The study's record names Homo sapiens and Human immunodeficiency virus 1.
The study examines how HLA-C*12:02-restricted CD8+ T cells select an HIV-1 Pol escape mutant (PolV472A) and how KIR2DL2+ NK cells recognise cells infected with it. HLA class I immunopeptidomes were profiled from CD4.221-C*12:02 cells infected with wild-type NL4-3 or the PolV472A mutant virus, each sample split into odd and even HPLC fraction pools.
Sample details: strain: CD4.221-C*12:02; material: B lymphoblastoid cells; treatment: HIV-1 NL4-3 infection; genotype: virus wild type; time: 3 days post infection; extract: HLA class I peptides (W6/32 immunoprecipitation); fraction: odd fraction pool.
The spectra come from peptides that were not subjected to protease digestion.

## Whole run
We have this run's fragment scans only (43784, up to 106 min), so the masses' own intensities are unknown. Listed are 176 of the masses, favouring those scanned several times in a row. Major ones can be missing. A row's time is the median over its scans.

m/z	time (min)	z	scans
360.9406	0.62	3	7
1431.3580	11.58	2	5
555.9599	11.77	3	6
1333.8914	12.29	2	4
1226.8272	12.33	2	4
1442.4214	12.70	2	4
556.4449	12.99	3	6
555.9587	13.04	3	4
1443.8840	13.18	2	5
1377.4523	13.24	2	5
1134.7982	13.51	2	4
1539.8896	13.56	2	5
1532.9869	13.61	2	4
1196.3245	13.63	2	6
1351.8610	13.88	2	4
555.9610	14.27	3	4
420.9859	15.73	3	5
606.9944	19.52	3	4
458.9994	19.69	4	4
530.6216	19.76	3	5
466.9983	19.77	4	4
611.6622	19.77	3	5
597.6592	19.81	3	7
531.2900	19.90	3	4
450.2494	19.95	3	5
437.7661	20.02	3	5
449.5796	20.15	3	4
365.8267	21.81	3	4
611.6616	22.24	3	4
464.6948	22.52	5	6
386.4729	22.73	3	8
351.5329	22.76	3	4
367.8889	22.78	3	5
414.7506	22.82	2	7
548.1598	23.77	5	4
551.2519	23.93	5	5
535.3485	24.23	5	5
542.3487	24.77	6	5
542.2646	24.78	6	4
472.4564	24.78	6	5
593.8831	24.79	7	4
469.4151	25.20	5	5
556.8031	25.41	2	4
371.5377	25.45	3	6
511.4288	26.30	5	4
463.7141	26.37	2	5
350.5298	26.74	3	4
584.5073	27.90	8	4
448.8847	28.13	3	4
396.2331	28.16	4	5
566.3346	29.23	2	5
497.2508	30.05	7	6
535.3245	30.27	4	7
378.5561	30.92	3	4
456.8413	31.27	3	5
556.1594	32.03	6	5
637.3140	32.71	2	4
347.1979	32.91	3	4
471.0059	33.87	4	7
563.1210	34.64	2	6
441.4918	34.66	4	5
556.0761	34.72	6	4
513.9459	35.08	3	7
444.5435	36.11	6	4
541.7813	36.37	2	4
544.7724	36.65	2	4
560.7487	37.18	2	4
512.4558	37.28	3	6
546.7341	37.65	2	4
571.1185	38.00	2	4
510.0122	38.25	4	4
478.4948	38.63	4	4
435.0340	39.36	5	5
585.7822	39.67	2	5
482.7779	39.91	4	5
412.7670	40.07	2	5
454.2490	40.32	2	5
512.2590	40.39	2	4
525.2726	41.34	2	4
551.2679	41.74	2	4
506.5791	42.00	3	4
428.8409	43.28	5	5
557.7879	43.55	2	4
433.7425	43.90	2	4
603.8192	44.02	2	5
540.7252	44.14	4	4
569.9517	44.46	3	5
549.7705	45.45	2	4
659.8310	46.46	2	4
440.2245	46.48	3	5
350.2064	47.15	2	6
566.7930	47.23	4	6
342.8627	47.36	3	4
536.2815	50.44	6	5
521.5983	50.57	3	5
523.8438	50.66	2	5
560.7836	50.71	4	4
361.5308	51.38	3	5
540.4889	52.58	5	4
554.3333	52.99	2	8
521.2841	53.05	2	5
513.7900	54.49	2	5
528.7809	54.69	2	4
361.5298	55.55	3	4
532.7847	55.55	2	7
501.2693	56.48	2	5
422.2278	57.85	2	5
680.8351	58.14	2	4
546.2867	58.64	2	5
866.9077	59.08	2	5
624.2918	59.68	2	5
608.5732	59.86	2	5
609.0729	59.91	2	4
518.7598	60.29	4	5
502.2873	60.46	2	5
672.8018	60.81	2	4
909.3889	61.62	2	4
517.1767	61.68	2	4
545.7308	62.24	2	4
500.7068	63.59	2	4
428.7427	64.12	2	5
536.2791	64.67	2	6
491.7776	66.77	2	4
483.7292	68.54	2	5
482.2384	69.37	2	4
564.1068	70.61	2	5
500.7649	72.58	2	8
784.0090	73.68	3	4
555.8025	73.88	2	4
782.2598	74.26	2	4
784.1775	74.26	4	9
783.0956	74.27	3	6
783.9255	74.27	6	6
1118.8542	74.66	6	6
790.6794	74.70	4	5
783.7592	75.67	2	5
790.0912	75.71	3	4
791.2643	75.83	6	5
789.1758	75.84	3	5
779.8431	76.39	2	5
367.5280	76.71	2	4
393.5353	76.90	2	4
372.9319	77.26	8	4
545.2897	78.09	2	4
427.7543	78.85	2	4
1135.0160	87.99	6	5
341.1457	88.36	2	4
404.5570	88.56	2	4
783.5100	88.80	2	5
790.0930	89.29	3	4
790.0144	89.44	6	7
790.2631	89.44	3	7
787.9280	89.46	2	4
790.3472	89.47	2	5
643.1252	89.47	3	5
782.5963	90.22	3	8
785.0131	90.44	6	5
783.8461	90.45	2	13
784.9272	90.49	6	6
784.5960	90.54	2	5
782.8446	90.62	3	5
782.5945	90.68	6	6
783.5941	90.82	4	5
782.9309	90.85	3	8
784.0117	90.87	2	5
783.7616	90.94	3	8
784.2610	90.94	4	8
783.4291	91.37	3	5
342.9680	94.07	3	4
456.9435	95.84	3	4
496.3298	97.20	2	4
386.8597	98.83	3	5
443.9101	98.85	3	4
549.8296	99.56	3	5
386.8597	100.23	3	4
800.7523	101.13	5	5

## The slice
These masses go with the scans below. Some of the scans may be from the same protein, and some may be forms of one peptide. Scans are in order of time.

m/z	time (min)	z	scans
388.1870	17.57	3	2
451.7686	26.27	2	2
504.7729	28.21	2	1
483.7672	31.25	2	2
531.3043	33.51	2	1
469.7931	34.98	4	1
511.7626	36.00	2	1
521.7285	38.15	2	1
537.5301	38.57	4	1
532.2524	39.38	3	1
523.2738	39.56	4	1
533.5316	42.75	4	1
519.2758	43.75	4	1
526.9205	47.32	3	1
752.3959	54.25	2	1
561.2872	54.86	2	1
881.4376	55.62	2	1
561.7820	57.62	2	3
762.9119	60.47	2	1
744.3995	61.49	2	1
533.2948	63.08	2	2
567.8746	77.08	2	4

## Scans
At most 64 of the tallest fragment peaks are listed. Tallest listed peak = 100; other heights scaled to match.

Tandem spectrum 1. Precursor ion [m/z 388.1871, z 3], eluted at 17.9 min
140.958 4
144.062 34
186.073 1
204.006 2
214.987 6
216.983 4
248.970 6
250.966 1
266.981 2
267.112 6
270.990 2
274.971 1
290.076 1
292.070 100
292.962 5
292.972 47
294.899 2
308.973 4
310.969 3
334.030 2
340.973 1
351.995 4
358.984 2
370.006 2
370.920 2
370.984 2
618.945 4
Matches: no peptide assigned

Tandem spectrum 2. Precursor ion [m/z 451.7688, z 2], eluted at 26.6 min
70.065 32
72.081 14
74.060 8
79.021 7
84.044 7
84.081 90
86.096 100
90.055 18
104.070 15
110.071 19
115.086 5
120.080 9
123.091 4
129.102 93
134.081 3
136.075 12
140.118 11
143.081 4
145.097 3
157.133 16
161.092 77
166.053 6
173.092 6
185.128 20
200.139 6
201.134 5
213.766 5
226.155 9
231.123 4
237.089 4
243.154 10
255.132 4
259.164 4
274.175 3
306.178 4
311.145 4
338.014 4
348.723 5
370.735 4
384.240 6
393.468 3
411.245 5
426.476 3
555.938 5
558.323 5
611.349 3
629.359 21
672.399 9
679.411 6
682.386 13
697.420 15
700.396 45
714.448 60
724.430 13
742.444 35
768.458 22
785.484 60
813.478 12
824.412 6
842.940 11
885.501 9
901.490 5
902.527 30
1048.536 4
Matches:
- KAKETALAA - 98%
What each peak is: 90.055 is y1, 161.092 is y2, 274.175 is y3, 200.139 is b2, 558.323 is b5, 629.359 is b6, 742.444 is b7, 813.478 is b8, 143.081 is y2-H2O, 611.349 is b6-H2O, 306.178 is b6-H2O^2, 724.430 is b7-H2O, 714.448 is a7, 785.484 is a8, 902.527 is parent, 74.060 is immonium T, 84.044 is immonium E-H2O, 84.081 is immonium K-NH3, 86.096 is immonium L/I

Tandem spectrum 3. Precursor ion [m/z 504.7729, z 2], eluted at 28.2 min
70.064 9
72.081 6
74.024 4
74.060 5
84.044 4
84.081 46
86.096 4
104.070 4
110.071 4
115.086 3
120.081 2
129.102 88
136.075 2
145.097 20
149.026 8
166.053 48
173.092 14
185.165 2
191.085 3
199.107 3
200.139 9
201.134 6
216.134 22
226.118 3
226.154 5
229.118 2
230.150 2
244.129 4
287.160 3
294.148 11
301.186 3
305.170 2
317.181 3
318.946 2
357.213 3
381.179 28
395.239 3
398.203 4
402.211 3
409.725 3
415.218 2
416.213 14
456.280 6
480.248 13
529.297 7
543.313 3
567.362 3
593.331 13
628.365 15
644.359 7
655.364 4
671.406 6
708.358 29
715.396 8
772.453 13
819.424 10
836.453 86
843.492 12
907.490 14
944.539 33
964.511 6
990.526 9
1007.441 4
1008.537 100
Matches:
- TAKDLVSKM(+15.99) - 99%
What each peak is: 166.053 is y1, 294.148 is y2, 381.179 is y3, 480.248 is y4, 593.331 is y5, 708.358 is y6, 836.453 is y7, 907.490 is y8, 173.092 is b2, 301.186 is b3, 416.213 is b4, 529.297 is b5, 628.365 is b6, 715.396 is b7, 843.492 is b8, 230.150 is y2-CH4SO, 317.181 is y3-CH4SO, 644.359 is y6-CH4SO, 772.453 is y7-CH4SO, 819.424 is y7-NH3, 409.725 is y7-H2O^2, 398.203 is b4-H2O, 74.060 is a1, 145.097 is a2, 1008.537 is parent, 200.139 is int(AK), 216.134 is int(SK), 229.118 is int(DL), 244.129 is int(KD), 357.213 is int(KDL), 415.218 is int(DLVS), 456.280 is int(KDLV), 72.081 is immonium V, 84.081 is immonium K-NH3, 86.096 is immonium L/I

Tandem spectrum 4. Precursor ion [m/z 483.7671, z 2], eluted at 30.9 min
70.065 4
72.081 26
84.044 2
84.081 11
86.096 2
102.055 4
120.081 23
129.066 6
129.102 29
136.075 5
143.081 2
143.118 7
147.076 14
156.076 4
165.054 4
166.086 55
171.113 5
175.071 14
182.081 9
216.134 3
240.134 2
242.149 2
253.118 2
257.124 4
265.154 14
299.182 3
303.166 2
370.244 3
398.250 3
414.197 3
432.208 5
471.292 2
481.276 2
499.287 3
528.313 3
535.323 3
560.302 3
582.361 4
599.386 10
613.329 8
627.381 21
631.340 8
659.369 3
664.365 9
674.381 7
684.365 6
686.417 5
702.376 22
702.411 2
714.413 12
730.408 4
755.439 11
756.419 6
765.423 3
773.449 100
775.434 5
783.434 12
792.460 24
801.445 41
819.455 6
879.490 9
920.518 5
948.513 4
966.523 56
Matches:
- SSKEKAAVF - 99%
What each peak is: 166.086 is y1, 265.154 is y2, 535.323 is y5, 664.365 is y6, 792.460 is y7, 879.490 is y8, 175.071 is b2, 303.166 is b3, 432.208 is b4, 560.302 is b5, 631.340 is b6, 702.376 is b7, 801.445 is b8, 775.434 is y7-NH3, 414.197 is b4-H2O, 613.329 is b6-H2O, 684.365 is b7-H2O, 783.434 is b8-H2O, 147.076 is a2, 674.381 is a7, 773.449 is a8, 966.523 is parent, 143.081 is int(AA), 143.118 is int(AV-CO), 171.113 is int(AV), 216.134 is int(SK), 242.149 is int(AAV), 370.244 is int(KAAV), 72.081 is immonium V, 84.044 is immonium E-H2O, 84.081 is immonium K-NH3, 102.055 is immonium E, 120.081 is immonium F

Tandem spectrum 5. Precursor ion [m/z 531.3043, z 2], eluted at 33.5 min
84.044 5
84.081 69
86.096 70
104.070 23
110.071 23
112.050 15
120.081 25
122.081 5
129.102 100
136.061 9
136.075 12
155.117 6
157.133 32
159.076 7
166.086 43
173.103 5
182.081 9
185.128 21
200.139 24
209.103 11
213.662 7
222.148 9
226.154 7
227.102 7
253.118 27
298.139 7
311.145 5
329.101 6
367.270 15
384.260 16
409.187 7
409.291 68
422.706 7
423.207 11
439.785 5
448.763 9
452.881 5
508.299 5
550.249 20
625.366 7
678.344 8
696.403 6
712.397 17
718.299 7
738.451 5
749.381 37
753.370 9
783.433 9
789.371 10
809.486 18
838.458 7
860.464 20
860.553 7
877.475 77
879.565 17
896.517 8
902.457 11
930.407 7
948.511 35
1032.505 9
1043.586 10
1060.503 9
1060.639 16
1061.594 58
Matches:
- LAKAKPEASF - 99%
What each peak is: 166.086 is y1, 253.118 is y2, 550.249 is y5, 678.344 is y6, 749.381 is y7, 877.475 is y8, 948.511 is y9, 185.128 is b2, 384.260 is b4, 738.451 is b7, 809.486 is b8, 896.517 is b9, 448.763 is b9^2, 157.133 is a2, 1061.594 is parent, 298.139 is int(PEA), 84.044 is immonium E-H2O, 84.081 is immonium K-NH3, 86.096 is immonium L/I, 120.081 is immonium F

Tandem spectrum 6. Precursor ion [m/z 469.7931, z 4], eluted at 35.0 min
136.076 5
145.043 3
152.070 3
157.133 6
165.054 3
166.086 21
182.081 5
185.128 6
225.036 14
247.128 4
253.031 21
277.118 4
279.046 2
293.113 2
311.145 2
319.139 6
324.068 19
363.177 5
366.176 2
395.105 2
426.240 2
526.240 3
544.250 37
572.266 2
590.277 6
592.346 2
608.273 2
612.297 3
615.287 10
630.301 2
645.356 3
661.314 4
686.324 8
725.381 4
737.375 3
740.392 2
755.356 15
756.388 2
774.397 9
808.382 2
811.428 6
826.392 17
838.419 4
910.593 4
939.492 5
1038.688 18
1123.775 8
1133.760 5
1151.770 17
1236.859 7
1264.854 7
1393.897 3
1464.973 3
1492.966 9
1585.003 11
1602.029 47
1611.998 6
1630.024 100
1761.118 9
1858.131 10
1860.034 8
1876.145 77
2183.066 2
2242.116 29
Matches: unidentified

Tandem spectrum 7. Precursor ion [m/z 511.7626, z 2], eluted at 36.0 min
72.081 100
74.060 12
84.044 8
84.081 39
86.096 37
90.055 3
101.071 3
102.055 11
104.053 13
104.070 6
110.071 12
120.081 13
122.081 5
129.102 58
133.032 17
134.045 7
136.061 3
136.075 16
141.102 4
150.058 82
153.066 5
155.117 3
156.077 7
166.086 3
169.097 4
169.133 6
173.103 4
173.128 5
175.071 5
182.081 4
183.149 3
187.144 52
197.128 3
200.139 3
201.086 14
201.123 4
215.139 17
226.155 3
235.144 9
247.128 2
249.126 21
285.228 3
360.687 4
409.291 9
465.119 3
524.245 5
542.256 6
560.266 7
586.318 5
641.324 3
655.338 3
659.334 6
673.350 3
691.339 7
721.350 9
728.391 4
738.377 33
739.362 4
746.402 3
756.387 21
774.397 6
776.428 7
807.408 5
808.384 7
Matches:
- TIKENSTVM - 99%
What each peak is: 150.058 is y1, 249.126 is y2, 808.384 is y7, 215.139 is b2, 586.318 is b5, 673.350 is b6, 774.397 is b7, 197.128 is b2-H2O, 655.338 is b6-H2O, 756.387 is b7-H2O, 74.060 is a1, 187.144 is a2, 746.402 is a7, 173.128 is int(TV-CO), 201.123 is int(TV), 72.081 is immonium V, 84.044 is immonium E-H2O, 84.081 is immonium K-NH3, 86.096 is immonium L/I, 102.055 is immonium E, 104.053 is immonium M

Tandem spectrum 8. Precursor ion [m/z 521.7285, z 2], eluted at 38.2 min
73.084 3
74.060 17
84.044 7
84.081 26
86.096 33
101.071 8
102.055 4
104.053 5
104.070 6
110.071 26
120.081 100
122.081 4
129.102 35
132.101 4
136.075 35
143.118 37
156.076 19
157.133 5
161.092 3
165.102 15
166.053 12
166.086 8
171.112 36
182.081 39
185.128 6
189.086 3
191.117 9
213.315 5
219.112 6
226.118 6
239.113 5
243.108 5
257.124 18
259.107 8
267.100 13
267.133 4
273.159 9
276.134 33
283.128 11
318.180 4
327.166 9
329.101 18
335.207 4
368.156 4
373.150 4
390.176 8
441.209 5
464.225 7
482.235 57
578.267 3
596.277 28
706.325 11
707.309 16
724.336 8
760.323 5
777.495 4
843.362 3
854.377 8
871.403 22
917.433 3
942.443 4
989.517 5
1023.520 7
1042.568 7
Matches:
- TSFHSAETY - 98%
What each peak is: 182.081 is y1, 283.128 is y2, 189.086 is b2, 760.323 is b7, 843.362 is b8-H2O, 74.060 is a1, 161.092 is a2, 84.044 is immonium E-H2O, 102.055 is immonium E, 110.071 is immonium H, 120.081 is immonium F, 136.075 is immonium Y
Probably mixed in: VAFQNPQTH, 2+, precursor 521.26. Ions: 156.076 is y1, 171.112 is b2, 257.124 is y2, 318.180 is b3, 482.235 is y4, 596.277 is y5, 724.336 is y6, 871.403 is y7, 942.443 is y8

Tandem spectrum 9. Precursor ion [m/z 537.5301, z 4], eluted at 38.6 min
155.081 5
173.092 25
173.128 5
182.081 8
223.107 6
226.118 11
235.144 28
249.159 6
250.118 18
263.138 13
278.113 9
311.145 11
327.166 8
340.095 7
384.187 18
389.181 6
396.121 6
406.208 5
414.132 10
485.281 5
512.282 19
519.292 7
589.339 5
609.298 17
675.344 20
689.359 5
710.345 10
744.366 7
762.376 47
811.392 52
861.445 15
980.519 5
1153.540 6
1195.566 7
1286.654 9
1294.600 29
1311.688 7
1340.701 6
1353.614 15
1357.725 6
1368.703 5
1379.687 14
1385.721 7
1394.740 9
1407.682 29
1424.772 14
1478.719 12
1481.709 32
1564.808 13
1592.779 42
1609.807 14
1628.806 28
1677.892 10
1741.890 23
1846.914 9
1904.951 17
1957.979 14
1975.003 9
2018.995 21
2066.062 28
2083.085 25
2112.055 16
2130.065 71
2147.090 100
Matches:
- KNYLSM(+15.99)NKYKVSYKGPGPG - 99%
What each peak is: 173.092 is y2, 327.166 is y4, 384.187 is y5, 512.282 is y6, 675.344 is y7, 762.376 is y8, 861.445 is y9, 1394.740 is y13, 1628.806 is y15, 1741.890 is y16, 1904.951 is y17, 2018.995 is y18, 406.208 is b3, 519.292 is b4, 1286.654 is b10, 1385.721 is b11, 1975.003 is b17, 155.081 is y2-H2O, 744.366 is y8-H2O, 689.359 is y13-NH3^2, 1564.808 is y15-CH4SO, 1677.892 is y16-CH4SO, 226.118 is b2-NH3, 389.181 is b3-NH3, 1368.703 is b11-NH3, 1957.979 is b17-NH3, 1357.725 is a11, 2147.090 is parent

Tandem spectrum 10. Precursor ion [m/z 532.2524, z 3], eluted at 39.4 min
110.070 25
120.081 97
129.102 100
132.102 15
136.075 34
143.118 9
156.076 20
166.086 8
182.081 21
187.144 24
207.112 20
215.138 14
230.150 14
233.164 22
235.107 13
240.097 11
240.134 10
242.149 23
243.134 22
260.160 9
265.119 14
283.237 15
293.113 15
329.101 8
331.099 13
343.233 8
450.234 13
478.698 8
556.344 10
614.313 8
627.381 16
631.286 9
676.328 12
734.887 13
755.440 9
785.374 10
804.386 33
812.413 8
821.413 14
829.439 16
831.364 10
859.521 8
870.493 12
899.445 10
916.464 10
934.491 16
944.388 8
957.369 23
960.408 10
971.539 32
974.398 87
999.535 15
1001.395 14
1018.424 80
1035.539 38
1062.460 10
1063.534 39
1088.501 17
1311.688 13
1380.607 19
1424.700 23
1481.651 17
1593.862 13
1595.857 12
Matches:
- LTYEKEAELM(+15.99)QSH - 99%
What each peak is: 156.076 is y1, 631.286 is y5, 831.364 is y7, 960.408 is y8, 1088.501 is y9, 1380.607 is y11, 1481.651 is y12, 215.138 is b2, 187.144 is a2, 110.070 is immonium H, 136.075 is immonium Y

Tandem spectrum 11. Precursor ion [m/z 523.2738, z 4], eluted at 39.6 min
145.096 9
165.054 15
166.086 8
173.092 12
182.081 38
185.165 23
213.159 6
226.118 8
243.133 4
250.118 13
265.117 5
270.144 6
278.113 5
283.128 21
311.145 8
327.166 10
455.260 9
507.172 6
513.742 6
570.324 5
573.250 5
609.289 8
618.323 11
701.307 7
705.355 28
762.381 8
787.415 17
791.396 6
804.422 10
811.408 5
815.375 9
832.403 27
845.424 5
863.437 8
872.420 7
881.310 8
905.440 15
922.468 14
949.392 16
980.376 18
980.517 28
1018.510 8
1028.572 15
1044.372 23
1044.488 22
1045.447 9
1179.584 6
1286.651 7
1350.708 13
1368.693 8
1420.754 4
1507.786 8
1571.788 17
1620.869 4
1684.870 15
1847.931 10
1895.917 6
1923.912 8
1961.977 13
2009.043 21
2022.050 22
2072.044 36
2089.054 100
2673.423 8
Against scan 9, the neutral mass is about 57.03 Da lighter. The peaks in common include that scan's b10. Shifted by that mass: scan 9's y4 to 270.144 (y3 here), y5 to 327.166 (y4 here), y6 to 455.260 (y5 here), y7 to 618.323 (y6 here), y8 to 705.355 (y7 here).
Matches:
- KNYLSM(+15.99)NKYKVSYKGPGP - 99%
What each peak is: 173.092 is y2, 270.144 is y3, 327.166 is y4, 455.260 is y5, 618.323 is y6, 705.355 is y7, 804.422 is y8, 1571.788 is y14, 1684.870 is y15, 1847.931 is y16, 1961.977 is y17, 1286.651 is b10, 1420.754 is y13-CH4SO, 1507.786 is y14-CH4SO, 1620.869 is y15-CH4SO, 226.118 is b2-NH3, 1368.693 is b11-NH3

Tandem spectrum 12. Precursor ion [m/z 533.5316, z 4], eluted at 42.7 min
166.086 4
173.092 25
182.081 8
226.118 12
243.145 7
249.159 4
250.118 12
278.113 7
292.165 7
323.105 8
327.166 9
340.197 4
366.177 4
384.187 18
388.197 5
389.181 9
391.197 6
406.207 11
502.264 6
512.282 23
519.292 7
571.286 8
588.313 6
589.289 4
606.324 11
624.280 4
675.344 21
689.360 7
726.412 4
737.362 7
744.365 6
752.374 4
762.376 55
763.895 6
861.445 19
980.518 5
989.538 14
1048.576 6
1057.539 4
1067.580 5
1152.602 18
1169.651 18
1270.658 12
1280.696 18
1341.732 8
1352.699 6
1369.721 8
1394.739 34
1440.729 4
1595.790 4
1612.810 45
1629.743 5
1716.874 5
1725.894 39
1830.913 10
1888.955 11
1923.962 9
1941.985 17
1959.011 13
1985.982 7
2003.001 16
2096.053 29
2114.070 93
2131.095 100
Against scan 9, the neutral mass is about 15.99 Da lighter. The peaks in common include that scan's y2, y4, y5, y6, y7, y8, y9 and y13. Moved by the same mass: scan 9's b10 to 1270.658, b11 to 1369.721, b17 to 1959.011, y15 to 1612.810, y16 to 1725.894.
Matches:
- KNYLSMNKYKVSYKGPGPG - 99%
What each peak is: 173.092 is y2, 327.166 is y4, 384.187 is y5, 512.282 is y6, 675.344 is y7, 762.376 is y8, 861.445 is y9, 989.538 is y10, 1152.602 is y11, 1280.696 is y12, 1394.739 is y13, 1612.810 is y15, 1725.894 is y16, 1888.955 is y17, 2003.001 is y18, 243.145 is b2, 406.207 is b3, 519.292 is b4, 606.324 is b5, 737.362 is b6, 1270.658 is b10, 1369.721 is b11, 1959.011 is b17, 744.365 is y8-H2O, 689.360 is y13-NH3^2, 1595.790 is y15-NH3, 1985.982 is y18-NH3, 226.118 is b2-NH3, 388.197 is b3-H2O, 389.181 is b3-NH3, 502.264 is b4-NH3, 588.313 is b5-H2O, 1352.699 is b11-NH3, 1941.985 is b17-NH3, 1341.732 is a11, 2131.095 is parent, 250.118 is int(NY-CO), 278.113 is int(NY), 292.165 is int(KY), 340.197 is int(KGPG), 391.197 is int(NYL)

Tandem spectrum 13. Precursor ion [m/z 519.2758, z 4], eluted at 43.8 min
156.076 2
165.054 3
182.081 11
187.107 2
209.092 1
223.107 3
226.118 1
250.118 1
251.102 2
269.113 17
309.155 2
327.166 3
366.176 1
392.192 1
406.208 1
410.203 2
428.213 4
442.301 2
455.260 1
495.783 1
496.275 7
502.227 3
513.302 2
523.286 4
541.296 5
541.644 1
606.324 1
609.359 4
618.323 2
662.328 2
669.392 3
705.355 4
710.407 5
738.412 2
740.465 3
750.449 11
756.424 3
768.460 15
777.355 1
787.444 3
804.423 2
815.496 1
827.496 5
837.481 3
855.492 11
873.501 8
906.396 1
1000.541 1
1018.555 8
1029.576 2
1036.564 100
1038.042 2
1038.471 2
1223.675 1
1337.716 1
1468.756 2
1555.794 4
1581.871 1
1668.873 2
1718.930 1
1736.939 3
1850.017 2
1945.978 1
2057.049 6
Relative to scan 11, this peptide measures about 15.99 Da lighter. The peaks in common include scan 11's y4, y5, y6, y7 and y8. Shifted by that mass: that scan's y14 to 1555.794, y15 to 1668.873, y17 to 1945.978.
Matches:
- KNYLSMNKYKVSYKGPGP - 90%
What each peak is: 327.166 is y4, 455.260 is y5, 618.323 is y6, 705.355 is y7, 804.423 is y8, 1223.675 is y11, 1337.716 is y12, 1468.756 is y13, 1555.794 is y14, 1668.873 is y15, 1945.978 is y17, 406.208 is b3, 606.324 is b5, 309.155 is y4-H2O, 226.118 is b2-NH3

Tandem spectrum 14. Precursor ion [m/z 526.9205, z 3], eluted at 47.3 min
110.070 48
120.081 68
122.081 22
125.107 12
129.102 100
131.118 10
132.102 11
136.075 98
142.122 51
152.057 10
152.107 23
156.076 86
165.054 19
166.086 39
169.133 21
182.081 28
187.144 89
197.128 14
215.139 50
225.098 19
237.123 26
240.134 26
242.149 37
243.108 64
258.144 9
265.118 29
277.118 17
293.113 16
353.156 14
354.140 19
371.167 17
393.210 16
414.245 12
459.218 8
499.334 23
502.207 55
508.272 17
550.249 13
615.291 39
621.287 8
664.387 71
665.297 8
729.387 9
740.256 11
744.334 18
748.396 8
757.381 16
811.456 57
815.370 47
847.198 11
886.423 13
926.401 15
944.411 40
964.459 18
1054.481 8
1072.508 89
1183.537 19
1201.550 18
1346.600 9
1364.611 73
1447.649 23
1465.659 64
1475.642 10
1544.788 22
Relative to scan 10, this peptide measures about 16.00 Da lighter. Shared peaks include that scan's b2 and y1. Moved by the same mass: that scan's y5 to 615.291, y7 to 815.370, y8 to 944.411, y9 to 1072.508, y11 to 1364.611.
Matches:
- LTYEKEAELMQSH - 99%
What each peak is: 156.076 is y1, 243.108 is y2, 371.167 is y3, 502.207 is y4, 615.291 is y5, 744.334 is y6, 815.370 is y7, 944.411 is y8, 1072.508 is y9, 1201.550 is y10, 1364.611 is y11, 1465.659 is y12, 215.139 is b2, 964.459 is b8, 225.098 is y2-H2O, 353.156 is y3-H2O, 354.140 is y3-NH3, 926.401 is y8-H2O, 1183.537 is y10-H2O, 1346.600 is y11-H2O, 1447.649 is y12-H2O, 197.128 is b2-H2O, 187.144 is a2, 237.123 is int(TY-CO), 240.134 is int(EK-H2O), 258.144 is int(EK), 265.118 is int(TY), 293.113 is int(YE), 550.249 is int(YEKE), 110.070 is immonium H, 136.075 is immonium Y

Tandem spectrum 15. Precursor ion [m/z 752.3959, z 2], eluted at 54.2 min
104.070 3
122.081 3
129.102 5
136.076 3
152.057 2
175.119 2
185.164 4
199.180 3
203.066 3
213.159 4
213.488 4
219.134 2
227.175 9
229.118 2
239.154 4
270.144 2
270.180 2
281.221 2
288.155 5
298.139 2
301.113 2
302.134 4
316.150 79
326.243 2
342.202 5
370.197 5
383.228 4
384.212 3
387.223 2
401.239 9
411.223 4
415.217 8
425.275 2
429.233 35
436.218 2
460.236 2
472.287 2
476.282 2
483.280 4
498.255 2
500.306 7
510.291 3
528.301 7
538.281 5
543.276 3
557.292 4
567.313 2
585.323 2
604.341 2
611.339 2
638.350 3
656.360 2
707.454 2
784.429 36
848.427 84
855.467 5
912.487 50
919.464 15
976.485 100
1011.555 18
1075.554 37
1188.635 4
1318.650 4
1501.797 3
Matches:
- SDLLVGAPM(+15.99)QSTIR - 99%
What each peak is: 175.119 is y1, 476.282 is y4, 604.341 is y5, 848.427 is y7, 919.464 is y8, 460.236 is y8^2, 976.485 is y9, 1075.554 is y10, 538.281 is y10^2, 1188.635 is y11, 203.066 is b2, 316.150 is b3, 429.233 is b4, 528.301 is b5, 585.323 is b6, 656.360 is b7, 784.429 is y7-CH4SO, 855.467 is y8-CH4SO, 912.487 is y9-CH4SO, 1011.555 is y10-CH4SO, 298.139 is b3-H2O, 411.223 is b4-H2O, 510.291 is b5-H2O, 567.313 is b6-H2O, 638.350 is b7-H2O, 288.155 is a3, 401.239 is a4, 500.306 is a5, 185.164 is int(LV-CO), 199.180 is int(LL-CO), 213.159 is int(LV), 227.175 is int(LL), 229.118 is int(DL), 270.180 is int(LVG), 326.243 is int(LLV), 342.202 is int(DLL)

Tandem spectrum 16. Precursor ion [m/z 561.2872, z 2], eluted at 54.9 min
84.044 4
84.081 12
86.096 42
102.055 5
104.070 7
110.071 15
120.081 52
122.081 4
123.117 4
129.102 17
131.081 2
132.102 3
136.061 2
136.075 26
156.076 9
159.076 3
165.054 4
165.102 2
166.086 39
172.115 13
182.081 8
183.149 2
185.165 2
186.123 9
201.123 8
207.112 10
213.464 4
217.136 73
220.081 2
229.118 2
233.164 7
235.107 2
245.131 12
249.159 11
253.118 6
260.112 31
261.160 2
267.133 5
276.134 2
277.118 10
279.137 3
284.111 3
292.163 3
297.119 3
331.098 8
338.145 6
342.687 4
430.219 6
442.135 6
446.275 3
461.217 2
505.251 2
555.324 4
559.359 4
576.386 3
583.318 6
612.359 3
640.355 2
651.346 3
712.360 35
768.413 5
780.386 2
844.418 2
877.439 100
Matches:
- MIPERTVEF - 90%
What each peak is: 166.086 is y1, 651.346 is y5, 780.386 is y6, 877.439 is y7, 245.131 is b2, 277.118 is y2-H2O, 430.219 is y7-H2O^2, 217.136 is a2, 201.123 is int(TV), 229.118 is int(VE), 583.318 is int(PERTV), 712.360 is int(PERTVE), 84.044 is immonium E-H2O, 86.096 is immonium L/I, 102.055 is immonium E, 120.081 is immonium F

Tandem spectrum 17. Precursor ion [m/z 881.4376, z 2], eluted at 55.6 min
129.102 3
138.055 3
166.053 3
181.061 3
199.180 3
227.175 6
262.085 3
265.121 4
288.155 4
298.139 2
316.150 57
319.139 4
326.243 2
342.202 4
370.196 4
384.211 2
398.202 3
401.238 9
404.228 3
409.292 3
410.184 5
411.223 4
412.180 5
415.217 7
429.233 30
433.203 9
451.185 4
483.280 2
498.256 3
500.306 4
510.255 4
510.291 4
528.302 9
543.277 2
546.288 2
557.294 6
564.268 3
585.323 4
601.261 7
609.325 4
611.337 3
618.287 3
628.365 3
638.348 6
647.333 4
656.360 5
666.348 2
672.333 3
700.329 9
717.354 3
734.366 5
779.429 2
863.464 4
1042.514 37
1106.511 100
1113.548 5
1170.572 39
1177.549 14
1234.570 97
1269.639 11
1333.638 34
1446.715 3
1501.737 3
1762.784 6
Against scan 15, this peptide measures about 258.08 Da heavier. Shared peaks include that scan's b3, b4, b5, b6 and b7. Moved by the same mass: scan 15's y1 to 433.203 (y3 here), y4 to 734.366 (y6 here), y7 to 1106.511 (y9 here), y8 to 1177.549 (y10 here), y9 to 1234.570 (y11 here).
Matches:
- SDLLVGAPM(+15.99)QSTIREE - 99%
What each peak is: 433.203 is y3, 546.288 is y4, 647.333 is y5, 734.366 is y6, 1106.511 is y9, 1177.549 is y10, 1234.570 is y11, 1333.638 is y12, 1446.715 is y13, 316.150 is b3, 429.233 is b4, 528.302 is b5, 585.323 is b6, 656.360 is b7, 1042.514 is y9-CH4SO, 1113.548 is y10-CH4SO, 1170.572 is y11-CH4SO, 1269.639 is y12-CH4SO, 298.139 is b3-H2O, 411.223 is b4-H2O, 510.291 is b5-H2O, 638.348 is b7-H2O, 288.155 is a3, 401.238 is a4, 500.306 is a5, 628.365 is a7, 199.180 is int(LL-CO), 227.175 is int(LL), 326.243 is int(LLV), 342.202 is int(DLL)

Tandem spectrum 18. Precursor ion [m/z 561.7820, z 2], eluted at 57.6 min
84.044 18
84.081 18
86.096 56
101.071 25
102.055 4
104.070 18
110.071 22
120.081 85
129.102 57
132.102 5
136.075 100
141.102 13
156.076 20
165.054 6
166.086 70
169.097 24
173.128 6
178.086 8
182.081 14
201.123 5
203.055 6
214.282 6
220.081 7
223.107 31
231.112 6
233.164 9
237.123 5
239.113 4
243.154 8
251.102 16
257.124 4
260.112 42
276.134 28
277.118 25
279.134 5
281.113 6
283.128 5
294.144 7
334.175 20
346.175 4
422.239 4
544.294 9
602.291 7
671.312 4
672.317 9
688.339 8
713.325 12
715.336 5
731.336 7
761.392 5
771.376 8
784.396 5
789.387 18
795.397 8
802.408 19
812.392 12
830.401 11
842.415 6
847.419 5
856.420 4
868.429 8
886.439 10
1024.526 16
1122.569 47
Matches:
- SARFPETPAF - 90%
What each peak is: 166.086 is y1, 237.123 is y2, 334.175 is y3, 688.339 is b6, 789.387 is b7, 886.439 is b8, 671.312 is b6-NH3, 771.376 is b7-H2O, 868.429 is b8-H2O, 761.392 is a7, 84.044 is immonium E-H2O, 102.055 is immonium E, 120.081 is immonium F

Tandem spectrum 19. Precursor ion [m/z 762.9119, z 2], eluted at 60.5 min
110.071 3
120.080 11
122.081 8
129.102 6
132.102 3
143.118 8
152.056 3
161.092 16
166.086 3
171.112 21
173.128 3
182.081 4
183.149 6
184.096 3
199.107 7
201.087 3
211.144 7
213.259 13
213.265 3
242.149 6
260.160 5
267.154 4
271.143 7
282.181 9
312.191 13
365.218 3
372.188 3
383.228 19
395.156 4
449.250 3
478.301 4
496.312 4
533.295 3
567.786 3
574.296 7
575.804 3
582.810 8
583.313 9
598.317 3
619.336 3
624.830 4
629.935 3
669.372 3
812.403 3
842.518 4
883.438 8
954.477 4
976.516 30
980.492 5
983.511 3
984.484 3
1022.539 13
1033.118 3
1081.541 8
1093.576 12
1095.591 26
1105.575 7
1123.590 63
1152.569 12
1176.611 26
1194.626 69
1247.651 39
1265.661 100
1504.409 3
Matches:
- TPLAIQTHNFAAVAA - 99%
What each peak is: 161.092 is y2, 260.160 is y3, 199.107 is b2, 312.191 is b3, 383.228 is b4, 496.312 is b5, 976.516 is b9, 1123.590 is b10, 1194.626 is b11, 1265.661 is b12, 242.149 is y3-H2O, 883.438 is y9-H2O, 598.317 is y12-H2O^2, 365.218 is b4-H2O, 478.301 is b5-H2O, 1105.575 is b10-H2O, 1176.611 is b11-H2O, 1247.651 is b12-H2O, 171.112 is a2, 1095.591 is a10, 183.149 is int(PL-CO), 211.144 is int(PL), 282.181 is int(PLA), 110.071 is immonium H, 120.080 is immonium F

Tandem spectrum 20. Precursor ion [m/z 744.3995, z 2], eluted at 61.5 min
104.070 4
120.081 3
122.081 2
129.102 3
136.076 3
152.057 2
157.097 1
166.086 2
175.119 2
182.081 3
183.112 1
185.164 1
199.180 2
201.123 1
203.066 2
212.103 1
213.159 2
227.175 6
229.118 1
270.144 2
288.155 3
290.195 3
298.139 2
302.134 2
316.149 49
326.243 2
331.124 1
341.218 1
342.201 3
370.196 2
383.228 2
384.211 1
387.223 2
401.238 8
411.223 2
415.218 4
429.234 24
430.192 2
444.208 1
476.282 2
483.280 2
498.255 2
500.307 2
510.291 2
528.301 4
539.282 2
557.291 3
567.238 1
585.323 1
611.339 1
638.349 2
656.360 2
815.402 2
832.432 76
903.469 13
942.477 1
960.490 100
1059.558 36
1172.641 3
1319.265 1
Against scan 15, this peptide measures about 15.99 Da lighter. The peaks in common include that scan's b2, b3, b4, b5, b6, b7, y1 and y4. Moved by the same mass: scan 15's y7 to 832.432, y8 to 903.469, y9 to 960.490, y10 to 1059.558, y11 to 1172.641.
Matches:
- SDLLVGAPMQSTIR - 99%
What each peak is: 175.119 is y1, 476.282 is y4, 832.432 is y7, 903.469 is y8, 960.490 is y9, 1059.558 is y10, 1172.641 is y11, 203.066 is b2, 316.149 is b3, 429.234 is b4, 528.301 is b5, 585.323 is b6, 656.360 is b7, 815.402 is y7-NH3, 942.477 is y9-H2O, 298.139 is b3-H2O, 411.223 is b4-H2O, 510.291 is b5-H2O, 638.349 is b7-H2O, 288.155 is a3, 401.238 is a4, 500.307 is a5, 129.102 is int(VG-CO), 157.097 is int(VG), 185.164 is int(LV-CO), 199.180 is int(LL-CO), 201.123 is int(DL-CO), 213.159 is int(LV), 227.175 is int(LL), 229.118 is int(DL), 326.243 is int(LLV), 341.218 is int(LVGA), 342.201 is int(DLL)

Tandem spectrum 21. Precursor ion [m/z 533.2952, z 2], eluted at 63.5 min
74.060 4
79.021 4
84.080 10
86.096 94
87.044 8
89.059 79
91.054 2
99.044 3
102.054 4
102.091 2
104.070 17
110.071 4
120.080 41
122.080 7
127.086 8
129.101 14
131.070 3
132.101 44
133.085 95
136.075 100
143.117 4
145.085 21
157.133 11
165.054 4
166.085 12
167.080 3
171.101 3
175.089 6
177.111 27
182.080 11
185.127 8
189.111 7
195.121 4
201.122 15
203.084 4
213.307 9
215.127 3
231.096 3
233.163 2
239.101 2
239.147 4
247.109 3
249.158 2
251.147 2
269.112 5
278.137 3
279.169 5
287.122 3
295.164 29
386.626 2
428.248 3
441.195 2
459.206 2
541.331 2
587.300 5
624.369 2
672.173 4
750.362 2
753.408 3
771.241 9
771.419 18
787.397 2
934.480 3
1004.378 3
Matches:
- LAKDLTEYL - 99%
What each peak is: 132.101 is y1, 295.164 is y2, 185.127 is b2, 428.248 is b4, 541.331 is b5, 771.419 is b7, 934.480 is b8, 624.369 is b6-H2O, 753.408 is b7-H2O, 157.133 is a2, 459.206 is int(DLTE), 74.060 is immonium T, 84.080 is immonium K-NH3, 86.096 is immonium L/I, 102.054 is immonium E, 136.075 is immonium Y

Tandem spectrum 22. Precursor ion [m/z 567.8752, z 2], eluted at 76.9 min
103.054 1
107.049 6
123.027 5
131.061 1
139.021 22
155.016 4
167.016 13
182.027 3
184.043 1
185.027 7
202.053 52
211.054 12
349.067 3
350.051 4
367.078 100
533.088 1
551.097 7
Matches: no peptide assigned

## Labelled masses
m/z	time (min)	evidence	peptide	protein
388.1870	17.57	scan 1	unknown	-
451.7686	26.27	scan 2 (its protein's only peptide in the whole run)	KAKETALAA	PRELID1 (rests on one peptide)
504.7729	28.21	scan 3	TAKDLVSKM(+15.99)	RPS6KA3 (or a close relative)
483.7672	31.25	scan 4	SSKEKAAVF	AIMP2
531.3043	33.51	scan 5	LAKAKPEASF	ST6GAL1
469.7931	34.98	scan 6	unknown	-
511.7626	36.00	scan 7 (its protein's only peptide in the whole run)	TIKENSTVM	CRYBG3 (rests on one peptide)
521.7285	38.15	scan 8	TSFHSAETY	PDS5A
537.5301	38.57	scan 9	KNYLSM(+15.99)NKYKVSYKGPGPG	ST6GAL1
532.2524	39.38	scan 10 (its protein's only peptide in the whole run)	LTYEKEAELM(+15.99)QSH	IKZF2 (rests on one peptide)
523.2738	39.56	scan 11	KNYLSM(+15.99)NKYKVSYKGPGP	ST6GAL1
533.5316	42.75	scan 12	KNYLSMNKYKVSYKGPGPG	ST6GAL1
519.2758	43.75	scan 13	KNYLSMNKYKVSYKGPGP	ST6GAL1
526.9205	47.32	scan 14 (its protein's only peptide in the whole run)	LTYEKEAELMQSH	IKZF2 (rests on one peptide)
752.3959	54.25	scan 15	SDLLVGAPM(+15.99)QSTIR	ITGA4
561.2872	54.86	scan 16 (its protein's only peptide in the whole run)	MIPERTVEF	GTPBP10 (rests on one peptide)
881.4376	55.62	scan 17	SDLLVGAPM(+15.99)QSTIREE	ITGA4
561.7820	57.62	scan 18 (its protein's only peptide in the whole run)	SARFPETPAF	HECW2 (rests on one peptide)
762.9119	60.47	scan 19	TPLAIQTHNFAAVAA	ZFP36L2
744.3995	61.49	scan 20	SDLLVGAPMQSTIR	ITGA4
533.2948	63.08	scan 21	LAKDLTEYL	PDS5A (or a close relative)
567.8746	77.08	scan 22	unknown	-

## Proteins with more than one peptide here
- Scans 5, 9, 11, 12 and 13: 3 peptides of Beta-galactoside alpha-2,6-sialyltransferase 1 (ST6GAL1, P15907). These scans cover residues 84-93 and 114-132 of its 406 residues.
- Scans 8 and 21: 2 peptides of Sister chromatid cohesion protein PDS5 homolog A (PDS5A, Q29RF7). These scans cover residues 357-365 and 672-680 of its 1337 residues. 1 of the peptides could also come from a close relative.
- Scans 15, 17 and 20: 2 peptides of Integrin alpha-4 (ITGA4, P13612). These scans cover residues 321-336 of its 1032 residues.